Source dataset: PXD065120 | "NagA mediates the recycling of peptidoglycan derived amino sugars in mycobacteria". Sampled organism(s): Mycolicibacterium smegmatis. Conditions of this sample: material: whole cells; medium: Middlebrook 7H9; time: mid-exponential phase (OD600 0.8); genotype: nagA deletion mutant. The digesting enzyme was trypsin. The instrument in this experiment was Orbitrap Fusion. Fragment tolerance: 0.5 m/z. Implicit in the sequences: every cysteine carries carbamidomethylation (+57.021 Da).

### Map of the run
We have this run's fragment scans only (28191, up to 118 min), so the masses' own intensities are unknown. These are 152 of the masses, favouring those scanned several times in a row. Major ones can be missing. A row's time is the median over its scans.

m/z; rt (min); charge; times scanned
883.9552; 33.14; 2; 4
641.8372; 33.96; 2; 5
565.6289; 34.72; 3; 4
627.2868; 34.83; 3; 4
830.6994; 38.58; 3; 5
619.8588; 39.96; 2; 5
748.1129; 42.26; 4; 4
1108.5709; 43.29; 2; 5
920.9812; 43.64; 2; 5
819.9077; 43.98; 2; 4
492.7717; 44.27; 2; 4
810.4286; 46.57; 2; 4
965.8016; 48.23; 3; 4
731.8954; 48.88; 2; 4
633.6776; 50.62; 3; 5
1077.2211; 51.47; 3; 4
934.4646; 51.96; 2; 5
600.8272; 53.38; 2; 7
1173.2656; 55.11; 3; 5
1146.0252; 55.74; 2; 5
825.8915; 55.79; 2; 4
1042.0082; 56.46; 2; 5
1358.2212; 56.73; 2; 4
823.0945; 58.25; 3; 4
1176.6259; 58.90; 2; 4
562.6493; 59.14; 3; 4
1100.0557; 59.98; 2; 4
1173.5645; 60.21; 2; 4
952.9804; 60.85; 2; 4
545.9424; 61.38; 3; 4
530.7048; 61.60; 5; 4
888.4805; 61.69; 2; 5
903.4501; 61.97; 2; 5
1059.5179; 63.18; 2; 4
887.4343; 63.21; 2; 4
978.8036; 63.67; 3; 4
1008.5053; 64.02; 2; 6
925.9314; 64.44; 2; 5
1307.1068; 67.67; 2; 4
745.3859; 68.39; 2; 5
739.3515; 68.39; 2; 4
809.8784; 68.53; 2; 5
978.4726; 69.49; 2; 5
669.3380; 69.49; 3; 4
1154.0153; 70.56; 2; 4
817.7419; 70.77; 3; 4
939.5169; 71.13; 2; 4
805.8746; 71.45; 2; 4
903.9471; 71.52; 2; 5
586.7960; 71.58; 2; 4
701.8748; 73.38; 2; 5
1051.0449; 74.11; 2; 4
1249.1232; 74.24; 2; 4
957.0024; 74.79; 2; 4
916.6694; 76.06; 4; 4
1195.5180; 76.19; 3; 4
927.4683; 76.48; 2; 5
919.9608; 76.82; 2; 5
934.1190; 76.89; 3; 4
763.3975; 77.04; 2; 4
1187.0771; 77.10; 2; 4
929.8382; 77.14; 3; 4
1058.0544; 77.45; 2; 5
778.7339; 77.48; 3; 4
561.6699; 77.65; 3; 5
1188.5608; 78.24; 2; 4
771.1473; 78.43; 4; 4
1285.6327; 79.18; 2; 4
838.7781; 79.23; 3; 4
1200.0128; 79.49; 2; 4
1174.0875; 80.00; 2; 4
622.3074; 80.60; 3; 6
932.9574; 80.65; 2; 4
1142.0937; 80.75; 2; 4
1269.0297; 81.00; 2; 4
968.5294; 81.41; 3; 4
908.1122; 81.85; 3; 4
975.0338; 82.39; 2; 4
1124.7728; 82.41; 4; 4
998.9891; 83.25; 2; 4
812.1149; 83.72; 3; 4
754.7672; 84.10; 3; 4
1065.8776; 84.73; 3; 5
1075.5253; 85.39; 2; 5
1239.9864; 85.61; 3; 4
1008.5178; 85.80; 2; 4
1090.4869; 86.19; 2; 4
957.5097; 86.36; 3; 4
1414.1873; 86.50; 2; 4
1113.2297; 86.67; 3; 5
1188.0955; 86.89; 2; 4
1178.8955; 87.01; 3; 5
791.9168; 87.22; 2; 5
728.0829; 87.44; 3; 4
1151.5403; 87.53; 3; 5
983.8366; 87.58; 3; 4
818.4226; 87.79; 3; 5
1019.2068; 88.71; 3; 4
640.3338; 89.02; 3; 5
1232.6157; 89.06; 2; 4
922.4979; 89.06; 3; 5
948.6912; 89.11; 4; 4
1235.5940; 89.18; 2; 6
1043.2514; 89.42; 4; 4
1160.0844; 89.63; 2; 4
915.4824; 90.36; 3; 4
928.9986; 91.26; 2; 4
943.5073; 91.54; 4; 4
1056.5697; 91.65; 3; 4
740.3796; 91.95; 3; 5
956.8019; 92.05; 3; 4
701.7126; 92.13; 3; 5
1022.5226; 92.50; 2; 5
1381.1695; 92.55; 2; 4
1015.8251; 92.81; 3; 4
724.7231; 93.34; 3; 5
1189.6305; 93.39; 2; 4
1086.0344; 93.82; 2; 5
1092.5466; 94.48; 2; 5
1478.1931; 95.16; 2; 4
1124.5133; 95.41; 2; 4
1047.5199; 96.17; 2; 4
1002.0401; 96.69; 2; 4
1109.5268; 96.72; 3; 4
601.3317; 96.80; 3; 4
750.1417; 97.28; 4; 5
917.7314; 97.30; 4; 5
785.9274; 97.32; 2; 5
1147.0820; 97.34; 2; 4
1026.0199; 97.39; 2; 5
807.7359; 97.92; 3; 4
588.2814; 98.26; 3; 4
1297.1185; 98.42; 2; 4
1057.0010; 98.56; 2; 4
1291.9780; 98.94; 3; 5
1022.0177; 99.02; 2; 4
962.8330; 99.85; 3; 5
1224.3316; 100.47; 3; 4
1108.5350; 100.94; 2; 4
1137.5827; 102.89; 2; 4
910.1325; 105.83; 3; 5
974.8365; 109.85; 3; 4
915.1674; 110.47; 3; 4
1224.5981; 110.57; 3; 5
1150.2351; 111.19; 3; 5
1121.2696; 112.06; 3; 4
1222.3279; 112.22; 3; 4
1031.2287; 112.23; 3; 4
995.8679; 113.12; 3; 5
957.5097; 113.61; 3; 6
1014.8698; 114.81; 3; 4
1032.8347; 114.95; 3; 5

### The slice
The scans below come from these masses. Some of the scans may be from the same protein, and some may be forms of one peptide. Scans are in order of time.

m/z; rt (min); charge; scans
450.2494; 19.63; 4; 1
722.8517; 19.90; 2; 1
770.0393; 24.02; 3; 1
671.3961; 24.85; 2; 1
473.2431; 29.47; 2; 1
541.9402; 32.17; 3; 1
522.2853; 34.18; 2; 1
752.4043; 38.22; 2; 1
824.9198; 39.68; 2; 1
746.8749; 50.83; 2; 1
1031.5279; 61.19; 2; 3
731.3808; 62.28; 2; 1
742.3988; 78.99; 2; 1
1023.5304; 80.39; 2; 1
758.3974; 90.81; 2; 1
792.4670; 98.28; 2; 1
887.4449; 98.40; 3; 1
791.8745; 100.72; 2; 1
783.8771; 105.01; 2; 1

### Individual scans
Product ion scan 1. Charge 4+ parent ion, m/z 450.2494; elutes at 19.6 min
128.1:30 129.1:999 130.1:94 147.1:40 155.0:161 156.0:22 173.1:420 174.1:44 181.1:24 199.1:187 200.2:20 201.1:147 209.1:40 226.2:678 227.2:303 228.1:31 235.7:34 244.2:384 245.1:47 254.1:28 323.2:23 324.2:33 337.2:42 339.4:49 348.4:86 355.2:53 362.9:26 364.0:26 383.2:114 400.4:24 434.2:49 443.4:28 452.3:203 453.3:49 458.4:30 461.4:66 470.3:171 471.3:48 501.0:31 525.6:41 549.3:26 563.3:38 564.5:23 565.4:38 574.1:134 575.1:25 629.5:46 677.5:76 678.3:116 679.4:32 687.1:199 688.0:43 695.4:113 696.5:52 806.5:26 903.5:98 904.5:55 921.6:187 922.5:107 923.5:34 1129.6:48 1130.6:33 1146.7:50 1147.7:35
Peptide call: AEPKPEPKPEPKPEPK
Match probability: 85%
Close rivals: PEPKAEPKPEPKPEPK (10%)
Protein: Dihydrolipoamide acetyltransferase component of pyruvate dehydrogenase complex (sucB, I7GD73)
Annotated peaks for the first candidate: y1 147.1, y2 244.2, y4 470.3, y4++ 235.7, y6 695.4, y6++ 348.4, y8 921.6, y8++ 461.4, y10 1146.7, y10++ 574.1, y10+++ 383.2, y12++ 687.1, b2 201.1, y1-H2O 129.1, y2-H2O 226.2, y3-H2O 355.2, y6-H2O 677.5, y7-H2O 806.5, y8-H2O 903.5, y10-NH3 1129.6, a2 173.1, y4 13C 471.3, y6 13C 696.5, y8-H2O 13C 904.5, y8 13C 922.5, y10-NH3 13C 1130.6, y10 13C 1147.7

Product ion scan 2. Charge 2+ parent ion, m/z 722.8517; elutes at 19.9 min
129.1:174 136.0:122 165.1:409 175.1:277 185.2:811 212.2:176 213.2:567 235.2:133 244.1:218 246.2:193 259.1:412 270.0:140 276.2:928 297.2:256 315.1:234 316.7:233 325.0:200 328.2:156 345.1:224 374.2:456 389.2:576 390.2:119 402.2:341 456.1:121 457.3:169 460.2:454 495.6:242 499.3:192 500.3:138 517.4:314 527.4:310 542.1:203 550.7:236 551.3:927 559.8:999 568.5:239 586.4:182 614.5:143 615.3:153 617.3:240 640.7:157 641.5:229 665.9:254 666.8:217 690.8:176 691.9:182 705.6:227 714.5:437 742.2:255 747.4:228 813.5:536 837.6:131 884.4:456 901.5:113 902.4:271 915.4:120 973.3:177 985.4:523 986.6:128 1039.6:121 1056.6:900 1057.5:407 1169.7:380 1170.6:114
Peptide call: M[+15.9949]QIATAATNHNTR
Match probability: 99%
Protein: Luciferase-like domain-containing protein (MSMEG_2249, A0QUL2)
Annotated peaks: y1 175.1, y4 527.4, y5 641.5, y6 742.2, y7 813.5, y8 884.4, y9 985.4, y10 1056.6, y11 1169.7, b3 389.2, b4 460.2, b6-NH3 615.3, b9-NH3 901.5, b2-NH3 or y2-NH3 259.1, y2 or b2 276.2, y10 13C 1057.5, y11 13C 1170.6

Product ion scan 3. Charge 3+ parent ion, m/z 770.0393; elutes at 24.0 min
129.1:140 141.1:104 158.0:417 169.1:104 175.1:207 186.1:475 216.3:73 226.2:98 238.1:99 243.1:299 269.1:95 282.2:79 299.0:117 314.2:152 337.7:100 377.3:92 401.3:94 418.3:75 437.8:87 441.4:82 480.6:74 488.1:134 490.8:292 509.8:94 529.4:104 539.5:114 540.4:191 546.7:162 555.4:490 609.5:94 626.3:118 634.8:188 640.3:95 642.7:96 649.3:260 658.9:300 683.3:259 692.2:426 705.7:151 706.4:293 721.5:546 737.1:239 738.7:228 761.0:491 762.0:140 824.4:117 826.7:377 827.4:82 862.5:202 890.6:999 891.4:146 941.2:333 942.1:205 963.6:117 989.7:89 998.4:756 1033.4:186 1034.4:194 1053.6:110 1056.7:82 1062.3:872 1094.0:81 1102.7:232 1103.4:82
Peptide call: NAGANTGANQGQDEPAEGPVVRR
Match probability: 99%
Protein: N-acetylglutamate synthase (MSMEI_2625, I7FK15)
Annotated peaks: y1 175.1, y4 529.4, y5 626.3, y6 683.3, y9++ 490.8, y10++ 555.4, y13++ 705.7, y15++ 826.7, y18++ 941.2, y19++ 998.4, y20++ 1033.4, y21++ 1062.3, b2 186.1, b3 243.1, y9-NH3 963.6, b2-NH3 169.1, b8-NH3 640.3, a2 158.0, b4 or y2-NH3 314.2, y17++ or b19++ 890.6

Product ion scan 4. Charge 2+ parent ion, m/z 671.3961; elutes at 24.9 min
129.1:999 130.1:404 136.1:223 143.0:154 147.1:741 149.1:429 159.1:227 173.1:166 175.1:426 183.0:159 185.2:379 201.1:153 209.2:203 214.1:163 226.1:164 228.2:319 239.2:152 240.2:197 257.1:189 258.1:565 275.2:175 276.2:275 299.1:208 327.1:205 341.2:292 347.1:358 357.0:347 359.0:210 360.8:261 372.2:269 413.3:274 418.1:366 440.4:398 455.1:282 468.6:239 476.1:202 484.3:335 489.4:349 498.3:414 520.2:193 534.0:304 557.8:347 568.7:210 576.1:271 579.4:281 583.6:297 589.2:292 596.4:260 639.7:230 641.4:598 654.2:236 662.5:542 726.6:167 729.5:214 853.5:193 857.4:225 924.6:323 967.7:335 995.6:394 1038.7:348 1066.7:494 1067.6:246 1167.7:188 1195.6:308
Peptide call: IRKQDVLAAAEK
Match probability: 99%
Protein: Dihydrolipoamide acetyltransferase component of pyruvate dehydrogenase complex (sucB, I7GD73)
Annotated peaks: y1 147.1, y2 276.2, y3 347.1, y4 418.1, y5 489.4, b5 641.4, b7 853.5, b8 924.6, b9 995.6, b10 1066.7, b10++ 534.0, b11 1195.6, y1-H2O 129.1, a11 1167.7, a4 or b9++ 498.3, precursor-H2O++ 662.5, b10 13C 1067.6

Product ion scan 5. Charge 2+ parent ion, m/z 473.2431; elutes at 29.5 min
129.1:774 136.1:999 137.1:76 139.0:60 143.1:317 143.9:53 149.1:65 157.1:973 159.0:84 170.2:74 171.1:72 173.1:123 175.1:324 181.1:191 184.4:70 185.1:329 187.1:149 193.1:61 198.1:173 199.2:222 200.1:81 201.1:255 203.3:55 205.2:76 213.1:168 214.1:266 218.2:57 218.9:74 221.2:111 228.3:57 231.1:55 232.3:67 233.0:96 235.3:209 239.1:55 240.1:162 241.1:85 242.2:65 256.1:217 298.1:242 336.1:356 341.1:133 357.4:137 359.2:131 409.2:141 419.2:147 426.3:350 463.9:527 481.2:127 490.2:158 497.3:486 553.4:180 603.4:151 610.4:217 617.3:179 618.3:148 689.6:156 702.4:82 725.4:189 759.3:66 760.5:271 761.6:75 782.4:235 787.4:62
Peptide call: YGDIAGPPR
Match probability: 99%
Protein: DUF3000 domain-containing protein (MSMEG_2779, A0QW22)
Annotated peaks: y1 175.1, y4 426.3, y5 497.3, y6 610.4, y7 725.4, y8 782.4, b2 221.2, b3 336.1, y1-H2O 157.1, a2 193.1, precursor-H2O++ 463.9

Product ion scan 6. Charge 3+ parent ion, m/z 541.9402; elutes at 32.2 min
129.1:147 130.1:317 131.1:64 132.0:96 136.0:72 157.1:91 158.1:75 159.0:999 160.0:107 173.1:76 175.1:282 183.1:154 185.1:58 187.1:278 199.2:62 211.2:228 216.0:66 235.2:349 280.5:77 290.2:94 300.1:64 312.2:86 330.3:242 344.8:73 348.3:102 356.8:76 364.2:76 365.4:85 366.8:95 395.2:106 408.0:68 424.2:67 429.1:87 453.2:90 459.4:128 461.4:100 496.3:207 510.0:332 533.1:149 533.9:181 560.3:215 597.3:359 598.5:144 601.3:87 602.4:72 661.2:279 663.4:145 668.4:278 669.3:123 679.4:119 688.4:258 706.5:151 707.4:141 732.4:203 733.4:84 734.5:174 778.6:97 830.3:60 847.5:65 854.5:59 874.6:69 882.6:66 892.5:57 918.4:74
Peptide call: HPLITGSWATTM[+15.9949]HR
Match probability: 99%
Protein: Luciferase-like domain-containing protein (MSMEG_2249, A0QUL2)
Annotated peaks: y1 175.1, y2 312.2, y4 560.3, y5 661.2, y6 732.4, y6++ 366.8, y7 918.4, b2 235.2, b3 348.3, b4 461.4, b7 706.5, b8 892.5, b10++ 533.1, b3-H2O 330.3, b6-H2O 601.3, b7-H2O 688.4, b7-H2O++ 344.8, imm W 159.0, y6 13C 733.4

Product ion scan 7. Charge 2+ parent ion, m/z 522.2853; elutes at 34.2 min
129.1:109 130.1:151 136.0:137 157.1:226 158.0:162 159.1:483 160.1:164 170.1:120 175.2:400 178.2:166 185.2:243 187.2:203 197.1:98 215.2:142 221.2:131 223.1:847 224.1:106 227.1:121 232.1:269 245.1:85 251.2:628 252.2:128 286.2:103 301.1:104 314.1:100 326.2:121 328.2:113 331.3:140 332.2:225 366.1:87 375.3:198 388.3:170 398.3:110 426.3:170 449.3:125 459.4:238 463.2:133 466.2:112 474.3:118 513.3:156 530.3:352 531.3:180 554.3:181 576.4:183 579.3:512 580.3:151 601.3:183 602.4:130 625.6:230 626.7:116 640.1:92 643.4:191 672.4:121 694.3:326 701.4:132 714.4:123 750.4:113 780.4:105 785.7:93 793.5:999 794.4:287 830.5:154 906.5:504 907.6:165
Peptide call: HLVDIYAGR
Match probability: 99%
Protein: N-acetylglutamate synthase (MSMEI_2625, I7FK15)
Annotated peaks: y1 175.2, y2 232.1, y4 466.2, y5 579.3, y6 694.3, y7 793.5, y8 906.5, b2 251.2, y1-H2O 157.1, y3-NH3 286.2, b3-H2O 332.2, a2 223.1, precursor-H2O++ 513.3, imm Y 136.0, y5 13C 580.3, y8 13C 907.6

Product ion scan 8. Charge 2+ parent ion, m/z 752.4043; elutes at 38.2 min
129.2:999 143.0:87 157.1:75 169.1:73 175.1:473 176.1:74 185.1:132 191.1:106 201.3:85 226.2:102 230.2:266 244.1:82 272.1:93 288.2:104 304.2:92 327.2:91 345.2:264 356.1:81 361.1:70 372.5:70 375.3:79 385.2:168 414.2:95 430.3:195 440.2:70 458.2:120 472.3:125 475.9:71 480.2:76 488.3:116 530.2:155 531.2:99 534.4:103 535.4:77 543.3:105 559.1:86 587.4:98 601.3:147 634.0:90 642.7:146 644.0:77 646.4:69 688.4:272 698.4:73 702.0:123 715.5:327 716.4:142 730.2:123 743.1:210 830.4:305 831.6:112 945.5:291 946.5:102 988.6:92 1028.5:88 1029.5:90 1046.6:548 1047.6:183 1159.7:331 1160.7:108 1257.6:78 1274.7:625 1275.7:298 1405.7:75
Peptide call: TKDLTDDQVTVLR
Match probability: 99%
Protein: Small ribosomal subunit protein uS13 (rpsM, A0QSL5)
Annotated peaks: y1 175.1, y2 288.2, y4 488.3, y5 587.4, y6 715.5, y7 830.4, y8 945.5, y9 1046.6, y10 1159.7, y11 1274.7, y12++ 702.0, b2 230.2, b3 345.2, b4 458.2, b5 559.1, y1-H2O 157.1, y6-NH3 698.4, y9-H2O 1028.5, y9-NH3 1029.5, y11-NH3 1257.6, b3-H2O 327.2, b4-H2O 440.2, a4 430.3, a6 646.4, y6 13C 716.4, y7 13C 831.6, y8 13C 946.5, y9 13C 1047.6, y10 13C 1160.7, y11 13C 1275.7

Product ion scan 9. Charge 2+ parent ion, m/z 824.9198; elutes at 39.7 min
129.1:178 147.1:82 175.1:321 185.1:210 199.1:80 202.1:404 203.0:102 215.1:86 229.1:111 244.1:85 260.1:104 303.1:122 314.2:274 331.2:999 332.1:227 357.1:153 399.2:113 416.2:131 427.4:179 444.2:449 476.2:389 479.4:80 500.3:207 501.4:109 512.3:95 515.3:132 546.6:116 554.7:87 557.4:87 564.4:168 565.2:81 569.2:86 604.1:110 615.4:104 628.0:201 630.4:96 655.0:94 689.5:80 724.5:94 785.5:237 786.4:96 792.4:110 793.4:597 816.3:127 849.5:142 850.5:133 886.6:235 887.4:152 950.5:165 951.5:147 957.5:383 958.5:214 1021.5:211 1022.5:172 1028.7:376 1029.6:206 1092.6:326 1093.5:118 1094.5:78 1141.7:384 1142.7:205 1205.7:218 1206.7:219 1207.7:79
Peptide call: SNEILAATGIDKNM[+15.9949]R
Match probability: 99%
Protein: Small ribosomal subunit protein uS13 (rpsM, A0QSL5)
Annotated peaks: y1 175.1, y4 564.4, y6 792.4, y7 849.5, y8 950.5, y8++ 476.2, y9 1021.5, y10 1092.6, y11 1205.7, y13++ 724.5, b2 202.1, b3 331.2, b4 444.2, b5 557.4, b2-NH3 185.1, b3-NH3 314.2, a3 303.1, a4 416.2, y4 13C 565.2, y9 13C 1022.5, y10 13C 1093.5

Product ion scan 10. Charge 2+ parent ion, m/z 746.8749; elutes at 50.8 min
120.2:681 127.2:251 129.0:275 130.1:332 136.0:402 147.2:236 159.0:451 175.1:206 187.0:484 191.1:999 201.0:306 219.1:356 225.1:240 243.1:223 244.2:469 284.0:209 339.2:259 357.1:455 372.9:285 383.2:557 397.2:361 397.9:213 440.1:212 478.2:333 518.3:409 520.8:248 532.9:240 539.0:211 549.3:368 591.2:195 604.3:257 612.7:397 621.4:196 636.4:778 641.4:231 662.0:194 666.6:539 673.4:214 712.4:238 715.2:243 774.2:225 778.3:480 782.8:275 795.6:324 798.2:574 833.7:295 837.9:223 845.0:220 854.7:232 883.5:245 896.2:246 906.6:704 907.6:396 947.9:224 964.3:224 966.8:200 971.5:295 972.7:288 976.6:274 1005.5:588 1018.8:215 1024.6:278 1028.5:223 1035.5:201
Peptide call: EASSLVGAACAVTTR
Match probability: 90%
Protein: Luciferase-like domain-containing protein (MSMEG_2249, A0QUL2)
Annotated peaks: y1 175.1, y7 778.3, y9 906.6, y10 1005.5, b2 201.0, b8 715.2, b4-H2O 357.1, y9 13C 907.6

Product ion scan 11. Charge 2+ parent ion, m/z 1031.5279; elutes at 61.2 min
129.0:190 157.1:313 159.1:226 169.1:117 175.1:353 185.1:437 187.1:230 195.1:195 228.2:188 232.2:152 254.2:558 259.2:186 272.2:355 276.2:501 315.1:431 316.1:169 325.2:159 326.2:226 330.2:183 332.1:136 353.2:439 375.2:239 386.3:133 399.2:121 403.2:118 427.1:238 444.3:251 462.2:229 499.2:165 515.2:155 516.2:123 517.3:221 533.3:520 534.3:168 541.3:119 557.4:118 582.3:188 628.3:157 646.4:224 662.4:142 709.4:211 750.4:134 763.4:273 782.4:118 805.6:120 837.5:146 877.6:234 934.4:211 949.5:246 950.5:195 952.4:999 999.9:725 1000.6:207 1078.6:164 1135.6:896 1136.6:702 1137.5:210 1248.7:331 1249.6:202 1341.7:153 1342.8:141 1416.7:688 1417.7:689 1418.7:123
Peptide call: AISVQM[+15.9949]PALGESVTEGTVTR
Match probability: 99%
Protein: Dihydrolipoamide acetyltransferase component of pyruvate dehydrogenase complex (sucB, I7GD73)
Annotated peaks: y1 175.1, y2 276.2, y3 375.2, y5 533.3, y6 662.4, y7 763.4, y9 949.5, y10 1078.6, y11 1135.6, y12 1248.7, y14 1416.7, y15++ 782.4, b2 185.1, b3 272.2, b5 499.2, b6 646.4, y2-NH3 259.2, y5-H2O 515.2, b3-H2O 254.2, b4-H2O 353.2, b6-H2O 628.3, a2 or y1-H2O 157.1, y5 13C 534.3, y11 13C 1136.6, y12 13C 1249.6, y14 13C 1417.7

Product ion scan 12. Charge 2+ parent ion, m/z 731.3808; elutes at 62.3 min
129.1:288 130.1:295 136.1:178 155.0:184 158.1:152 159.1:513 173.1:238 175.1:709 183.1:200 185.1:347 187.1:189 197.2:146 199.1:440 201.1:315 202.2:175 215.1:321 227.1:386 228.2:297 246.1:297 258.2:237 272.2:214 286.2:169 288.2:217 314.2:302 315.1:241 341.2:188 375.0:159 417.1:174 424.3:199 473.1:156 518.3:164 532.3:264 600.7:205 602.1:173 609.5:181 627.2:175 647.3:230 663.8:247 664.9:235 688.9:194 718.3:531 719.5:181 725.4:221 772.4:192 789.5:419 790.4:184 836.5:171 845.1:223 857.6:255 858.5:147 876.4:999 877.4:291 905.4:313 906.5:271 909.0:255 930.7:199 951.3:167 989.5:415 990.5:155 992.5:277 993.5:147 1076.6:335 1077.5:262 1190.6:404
Peptide call: SALNSLSAAETELR
Match probability: 99%
Protein: tRNA adenosine deaminase (MSMEI_6162, I7GFN1)
Annotated peaks: y1 175.1, y2 288.2, y3 417.1, y4 518.3, y5 647.3, y6 718.3, y7 789.5, y8 876.4, y9 989.5, y10 1076.6, y11 1190.6, b2 159.1, b3 272.2, b5 473.1, y1-NH3 158.1, y6 13C 719.5, y7 13C 790.4, y8 13C 877.4, y9 13C 990.5, y10 13C 1077.5

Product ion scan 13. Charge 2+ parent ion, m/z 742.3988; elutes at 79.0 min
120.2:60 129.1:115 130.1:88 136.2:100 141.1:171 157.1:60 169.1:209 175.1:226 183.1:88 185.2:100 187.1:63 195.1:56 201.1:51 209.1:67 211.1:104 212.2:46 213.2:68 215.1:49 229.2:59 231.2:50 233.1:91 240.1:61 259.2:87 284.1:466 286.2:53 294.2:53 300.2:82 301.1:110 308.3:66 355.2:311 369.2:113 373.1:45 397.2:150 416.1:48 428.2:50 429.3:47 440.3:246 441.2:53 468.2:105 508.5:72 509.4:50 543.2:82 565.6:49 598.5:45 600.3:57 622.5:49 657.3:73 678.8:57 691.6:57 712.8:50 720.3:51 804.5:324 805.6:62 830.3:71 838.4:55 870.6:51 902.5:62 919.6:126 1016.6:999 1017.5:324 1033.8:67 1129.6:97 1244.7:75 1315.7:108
Peptide call: APADLPDGFGVAVVR
Match probability: 99%
Protein: tRNA adenosine deaminase (MSMEI_6162, I7GFN1)
Annotated peaks: y1 175.1, y6 600.3, y8 804.5, y9 919.6, y10 1016.6, y11 1129.6, y12 1244.7, y13 1315.7, b2 169.1, b3 240.1, b5 468.2, y1-H2O 157.1, y9-NH3 902.5, a2 141.1, a5 440.3, b4 or y3-H2O 355.2, imm F 120.2, y8 13C 805.6, y10 13C 1017.5

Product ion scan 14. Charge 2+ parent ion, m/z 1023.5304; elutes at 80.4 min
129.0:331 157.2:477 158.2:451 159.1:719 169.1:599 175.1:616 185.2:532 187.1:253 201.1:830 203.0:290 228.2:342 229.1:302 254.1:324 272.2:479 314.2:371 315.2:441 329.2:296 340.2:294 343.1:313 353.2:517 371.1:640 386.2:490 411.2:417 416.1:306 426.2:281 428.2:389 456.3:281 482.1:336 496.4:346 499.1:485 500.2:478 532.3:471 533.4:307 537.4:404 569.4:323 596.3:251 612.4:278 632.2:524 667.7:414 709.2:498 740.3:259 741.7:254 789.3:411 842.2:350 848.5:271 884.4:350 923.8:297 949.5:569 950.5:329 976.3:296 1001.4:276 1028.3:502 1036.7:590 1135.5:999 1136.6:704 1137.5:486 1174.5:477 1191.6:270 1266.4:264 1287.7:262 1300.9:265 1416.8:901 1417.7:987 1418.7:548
Against scan 11, this peptide measures about 15.99 Da lighter. Shared peaks include scan 11's b2, b3, y1, y9, y11 and y14.
Peptide call: AISVQMPALGESVTEGTVTR
Match probability: 90%
Protein: Dihydrolipoamide acetyltransferase component of pyruvate dehydrogenase complex (sucB, I7GD73)
Annotated peaks: y1 175.1, y9 949.5, y11 1135.5, y14 1416.8, b2 185.2, b3 272.2, b4 371.1, b3-H2O 254.1, b4-H2O 353.2, b6-H2O 612.4, a2 or y1-H2O 157.2, b7-H2O or y14++ 709.2, y9 13C 950.5, y11 13C 1136.6, y14 13C 1417.7

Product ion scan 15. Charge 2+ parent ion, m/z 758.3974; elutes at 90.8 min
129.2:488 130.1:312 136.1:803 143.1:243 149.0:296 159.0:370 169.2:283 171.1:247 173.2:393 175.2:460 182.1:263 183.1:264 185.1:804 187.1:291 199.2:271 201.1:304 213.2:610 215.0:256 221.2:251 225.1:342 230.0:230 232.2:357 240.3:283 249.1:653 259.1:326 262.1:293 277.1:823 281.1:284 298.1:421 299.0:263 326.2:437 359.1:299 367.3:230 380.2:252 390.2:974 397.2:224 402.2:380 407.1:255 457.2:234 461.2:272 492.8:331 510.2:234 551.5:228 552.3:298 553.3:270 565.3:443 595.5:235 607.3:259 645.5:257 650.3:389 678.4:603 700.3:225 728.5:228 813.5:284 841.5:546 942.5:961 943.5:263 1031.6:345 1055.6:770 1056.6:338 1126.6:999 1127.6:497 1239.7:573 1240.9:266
Peptide call: M[+15.9949]EIALTYIYGIGR
Match probability: 99%
Protein: Small ribosomal subunit protein uS13 (rpsM, A0QSL5)
Annotated peaks: y1 175.2, y2 232.2, y4 402.2, y5 565.3, y6 678.4, y7 841.5, y8 942.5, y9 1055.6, y10 1126.6, y11 1239.7, b2 277.1, b3 390.2, b4 461.2, y2-NH3 215.0, b2-H2O 259.1, a2 249.1, imm Y 136.1, y8 13C 943.5, y9 13C 1056.6, y10 13C 1127.6

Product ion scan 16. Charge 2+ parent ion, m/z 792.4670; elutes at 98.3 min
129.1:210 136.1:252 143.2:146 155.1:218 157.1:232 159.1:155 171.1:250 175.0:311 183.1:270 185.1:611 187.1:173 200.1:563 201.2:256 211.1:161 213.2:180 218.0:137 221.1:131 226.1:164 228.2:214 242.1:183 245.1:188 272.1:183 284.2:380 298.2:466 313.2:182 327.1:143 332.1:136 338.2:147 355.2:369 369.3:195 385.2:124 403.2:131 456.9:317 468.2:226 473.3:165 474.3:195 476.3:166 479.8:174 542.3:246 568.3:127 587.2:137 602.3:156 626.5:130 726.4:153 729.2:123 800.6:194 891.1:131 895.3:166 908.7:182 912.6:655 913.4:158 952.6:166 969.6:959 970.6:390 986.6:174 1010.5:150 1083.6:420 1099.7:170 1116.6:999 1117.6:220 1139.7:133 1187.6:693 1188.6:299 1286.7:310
Peptide call: LAIVAFGPQTLALGGR
Match probability: 99%
Protein: Luciferase-like domain-containing protein (MSMEG_2249, A0QUL2)
Annotated peaks: y1 175.0, y5 473.3, y9 912.6, y9++ 456.9, y10 969.6, y11 1116.6, y12 1187.6, y13 1286.7, b2 185.1, b3 298.2, b5 468.2, y3-NH3 272.1, y4-NH3 385.2, y6-H2O 568.3, a4 369.3, y1-H2O or a2 157.1, y9 13C 913.4, y10 13C 970.6, y11 13C 1117.6, y12 13C 1188.6

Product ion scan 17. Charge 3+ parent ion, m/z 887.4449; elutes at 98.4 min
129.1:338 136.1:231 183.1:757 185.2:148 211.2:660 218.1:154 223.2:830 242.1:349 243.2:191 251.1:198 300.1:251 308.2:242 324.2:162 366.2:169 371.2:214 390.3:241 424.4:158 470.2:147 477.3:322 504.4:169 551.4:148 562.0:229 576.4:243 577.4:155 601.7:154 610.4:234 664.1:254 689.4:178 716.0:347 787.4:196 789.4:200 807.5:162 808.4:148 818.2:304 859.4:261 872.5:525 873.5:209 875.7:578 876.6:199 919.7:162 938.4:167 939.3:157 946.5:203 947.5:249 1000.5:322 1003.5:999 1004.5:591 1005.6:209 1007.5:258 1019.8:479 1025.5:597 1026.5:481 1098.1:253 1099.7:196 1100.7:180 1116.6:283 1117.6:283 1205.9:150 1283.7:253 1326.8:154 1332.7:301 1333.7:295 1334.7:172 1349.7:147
Peptide call: SYDTGVAEFLDLSYVKPNTLGNTR
Match probability: 90%
Protein: N-acetylglutamate synthase (MSMEI_2625, I7FK15)
Annotated peaks: y3 390.3, y8 872.5, y9 1000.5, y10 1099.7, y12 1349.7, y14++ 789.4, y16++ 919.7, y18++ 1019.8, y20++ 1098.1, y22++ 1205.9, b2 251.1, b3 366.2, a2 223.2, imm Y 136.1, y8 13C 873.5

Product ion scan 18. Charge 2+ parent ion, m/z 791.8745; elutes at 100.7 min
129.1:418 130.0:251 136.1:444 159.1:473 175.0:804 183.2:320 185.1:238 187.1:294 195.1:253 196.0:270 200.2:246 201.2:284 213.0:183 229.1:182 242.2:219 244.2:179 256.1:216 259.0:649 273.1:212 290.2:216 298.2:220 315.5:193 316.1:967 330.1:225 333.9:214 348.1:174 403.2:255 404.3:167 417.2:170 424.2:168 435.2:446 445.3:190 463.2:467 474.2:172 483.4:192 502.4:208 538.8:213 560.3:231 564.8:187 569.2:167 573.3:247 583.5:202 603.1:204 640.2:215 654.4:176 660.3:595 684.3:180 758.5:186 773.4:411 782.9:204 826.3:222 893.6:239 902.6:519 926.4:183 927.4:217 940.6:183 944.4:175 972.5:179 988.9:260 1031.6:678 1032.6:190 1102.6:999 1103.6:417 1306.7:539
Peptide call: EM[+15.9949]GFAEELSAVLDR
Match probability: 99%
Protein: tRNA adenosine deaminase (MSMEI_6162, I7GFN1)
Annotated peaks: y1 175.0, y2 290.2, y3 403.2, y4 502.4, y5 573.3, y6 660.3, y7 773.4, y8 902.6, y9 1031.6, y10 1102.6, y12 1306.7, y2-NH3 273.1, b2-H2O 259.0, b3-H2O 316.1, b4-H2O 463.2, precursor-H2O++ 782.9, y9 13C 1032.6, y10 13C 1103.6

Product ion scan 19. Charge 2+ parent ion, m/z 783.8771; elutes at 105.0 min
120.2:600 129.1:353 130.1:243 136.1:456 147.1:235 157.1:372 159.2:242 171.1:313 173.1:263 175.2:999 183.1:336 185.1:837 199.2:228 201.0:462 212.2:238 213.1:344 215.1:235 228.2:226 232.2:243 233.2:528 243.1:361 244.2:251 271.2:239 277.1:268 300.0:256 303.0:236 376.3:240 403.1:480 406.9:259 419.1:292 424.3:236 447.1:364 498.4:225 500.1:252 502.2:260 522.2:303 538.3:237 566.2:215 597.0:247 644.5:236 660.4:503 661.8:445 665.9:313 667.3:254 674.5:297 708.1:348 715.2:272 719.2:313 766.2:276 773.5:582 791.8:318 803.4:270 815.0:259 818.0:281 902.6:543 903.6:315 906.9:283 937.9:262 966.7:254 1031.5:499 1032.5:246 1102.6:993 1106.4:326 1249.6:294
Compared with scan 18, the neutral mass is about 15.99 Da lighter. Shared peaks include scan 18's y1, y3, y4, y6, y7, y8, y9 and y10.
Peptide call: EMGFAEELSAVLDR
Match probability: 99%
Protein: tRNA adenosine deaminase (MSMEI_6162, I7GFN1)
Annotated peaks: y1 175.2, y3 403.1, y4 502.2, y6 660.4, y7 773.5, y8 902.6, y9 1031.5, y10 1102.6, y11 1249.6, y13++ 719.2, y1-H2O 157.1, b2-H2O 243.1, b4-H2O 447.1, a2 233.2, imm F 120.2, y8 13C 903.6, y9 13C 1032.5

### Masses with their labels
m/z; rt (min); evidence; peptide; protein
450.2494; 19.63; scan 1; AEPKPEPKPEPKPEPK; sucB
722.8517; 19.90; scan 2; M[+15.9949]QIATAATNHNTR; Luciferase-like domain-containing protein (A0QUL2)
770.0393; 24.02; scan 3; NAGANTGANQGQDEPAEGPVVRR; N-acetylglutamate synthase (I7FK15)
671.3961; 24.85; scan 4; IRKQDVLAAAEK; sucB
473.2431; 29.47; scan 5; YGDIAGPPR; DUF3000 domain-containing protein (A0QW22)
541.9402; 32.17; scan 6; HPLITGSWATTM[+15.9949]HR; Luciferase-like domain-containing protein (A0QUL2)
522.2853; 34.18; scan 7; HLVDIYAGR; N-acetylglutamate synthase (I7FK15)
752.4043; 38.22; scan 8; TKDLTDDQVTVLR; rpsM
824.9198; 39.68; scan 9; SNEILAATGIDKNM[+15.9949]R; rpsM
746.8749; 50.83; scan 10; EASSLVGAACAVTTR; Luciferase-like domain-containing protein (A0QUL2)
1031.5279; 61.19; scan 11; AISVQM[+15.9949]PALGESVTEGTVTR; sucB
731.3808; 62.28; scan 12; SALNSLSAAETELR; tRNA adenosine deaminase (I7GFN1)
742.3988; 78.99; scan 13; APADLPDGFGVAVVR; tRNA adenosine deaminase (I7GFN1)
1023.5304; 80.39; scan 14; AISVQMPALGESVTEGTVTR; sucB
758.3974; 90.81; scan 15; M[+15.9949]EIALTYIYGIGR; rpsM
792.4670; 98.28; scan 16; LAIVAFGPQTLALGGR; Luciferase-like domain-containing protein (A0QUL2)
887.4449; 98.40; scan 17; SYDTGVAEFLDLSYVKPNTLGNTR; N-acetylglutamate synthase (I7FK15)
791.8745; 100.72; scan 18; EM[+15.9949]GFAEELSAVLDR; tRNA adenosine deaminase (I7GFN1)
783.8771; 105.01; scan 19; EMGFAEELSAVLDR; tRNA adenosine deaminase (I7GFN1)

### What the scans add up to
- Scans 1, 4, 11 and 14: 3 peptides of Dihydrolipoamide acetyltransferase component of pyruvate dehydrogenase complex (sucB, I7GD73). These scans cover residues 2-21, 228-243 and 301-312 of its 585 residues.
- Scans 2, 6, 10 and 16: 4 peptides of Luciferase-like domain-containing protein (MSMEG_2249, A0QUL2). These scans cover residues 79-120 and 192-207 of its 376 residues.
- Scans 3, 7 and 17: 3 peptides of N-acetylglutamate synthase (MSMEI_2625, I7FK15). These scans cover residues 2-24, 35-43 and 153-176 of its 181 residues.
- Scans 8, 9 and 15: 3 peptides of Small ribosomal subunit protein uS13 (rpsM, A0QSL5). These scans cover residues 15-27 and 30-57 of its 124 residues.
- Scans 12, 13, 18 and 19: 3 peptides of tRNA adenosine deaminase (MSMEI_6162, I7GFN1). These scans cover residues 6-20, 33-46 and 152-165 of its 168 residues.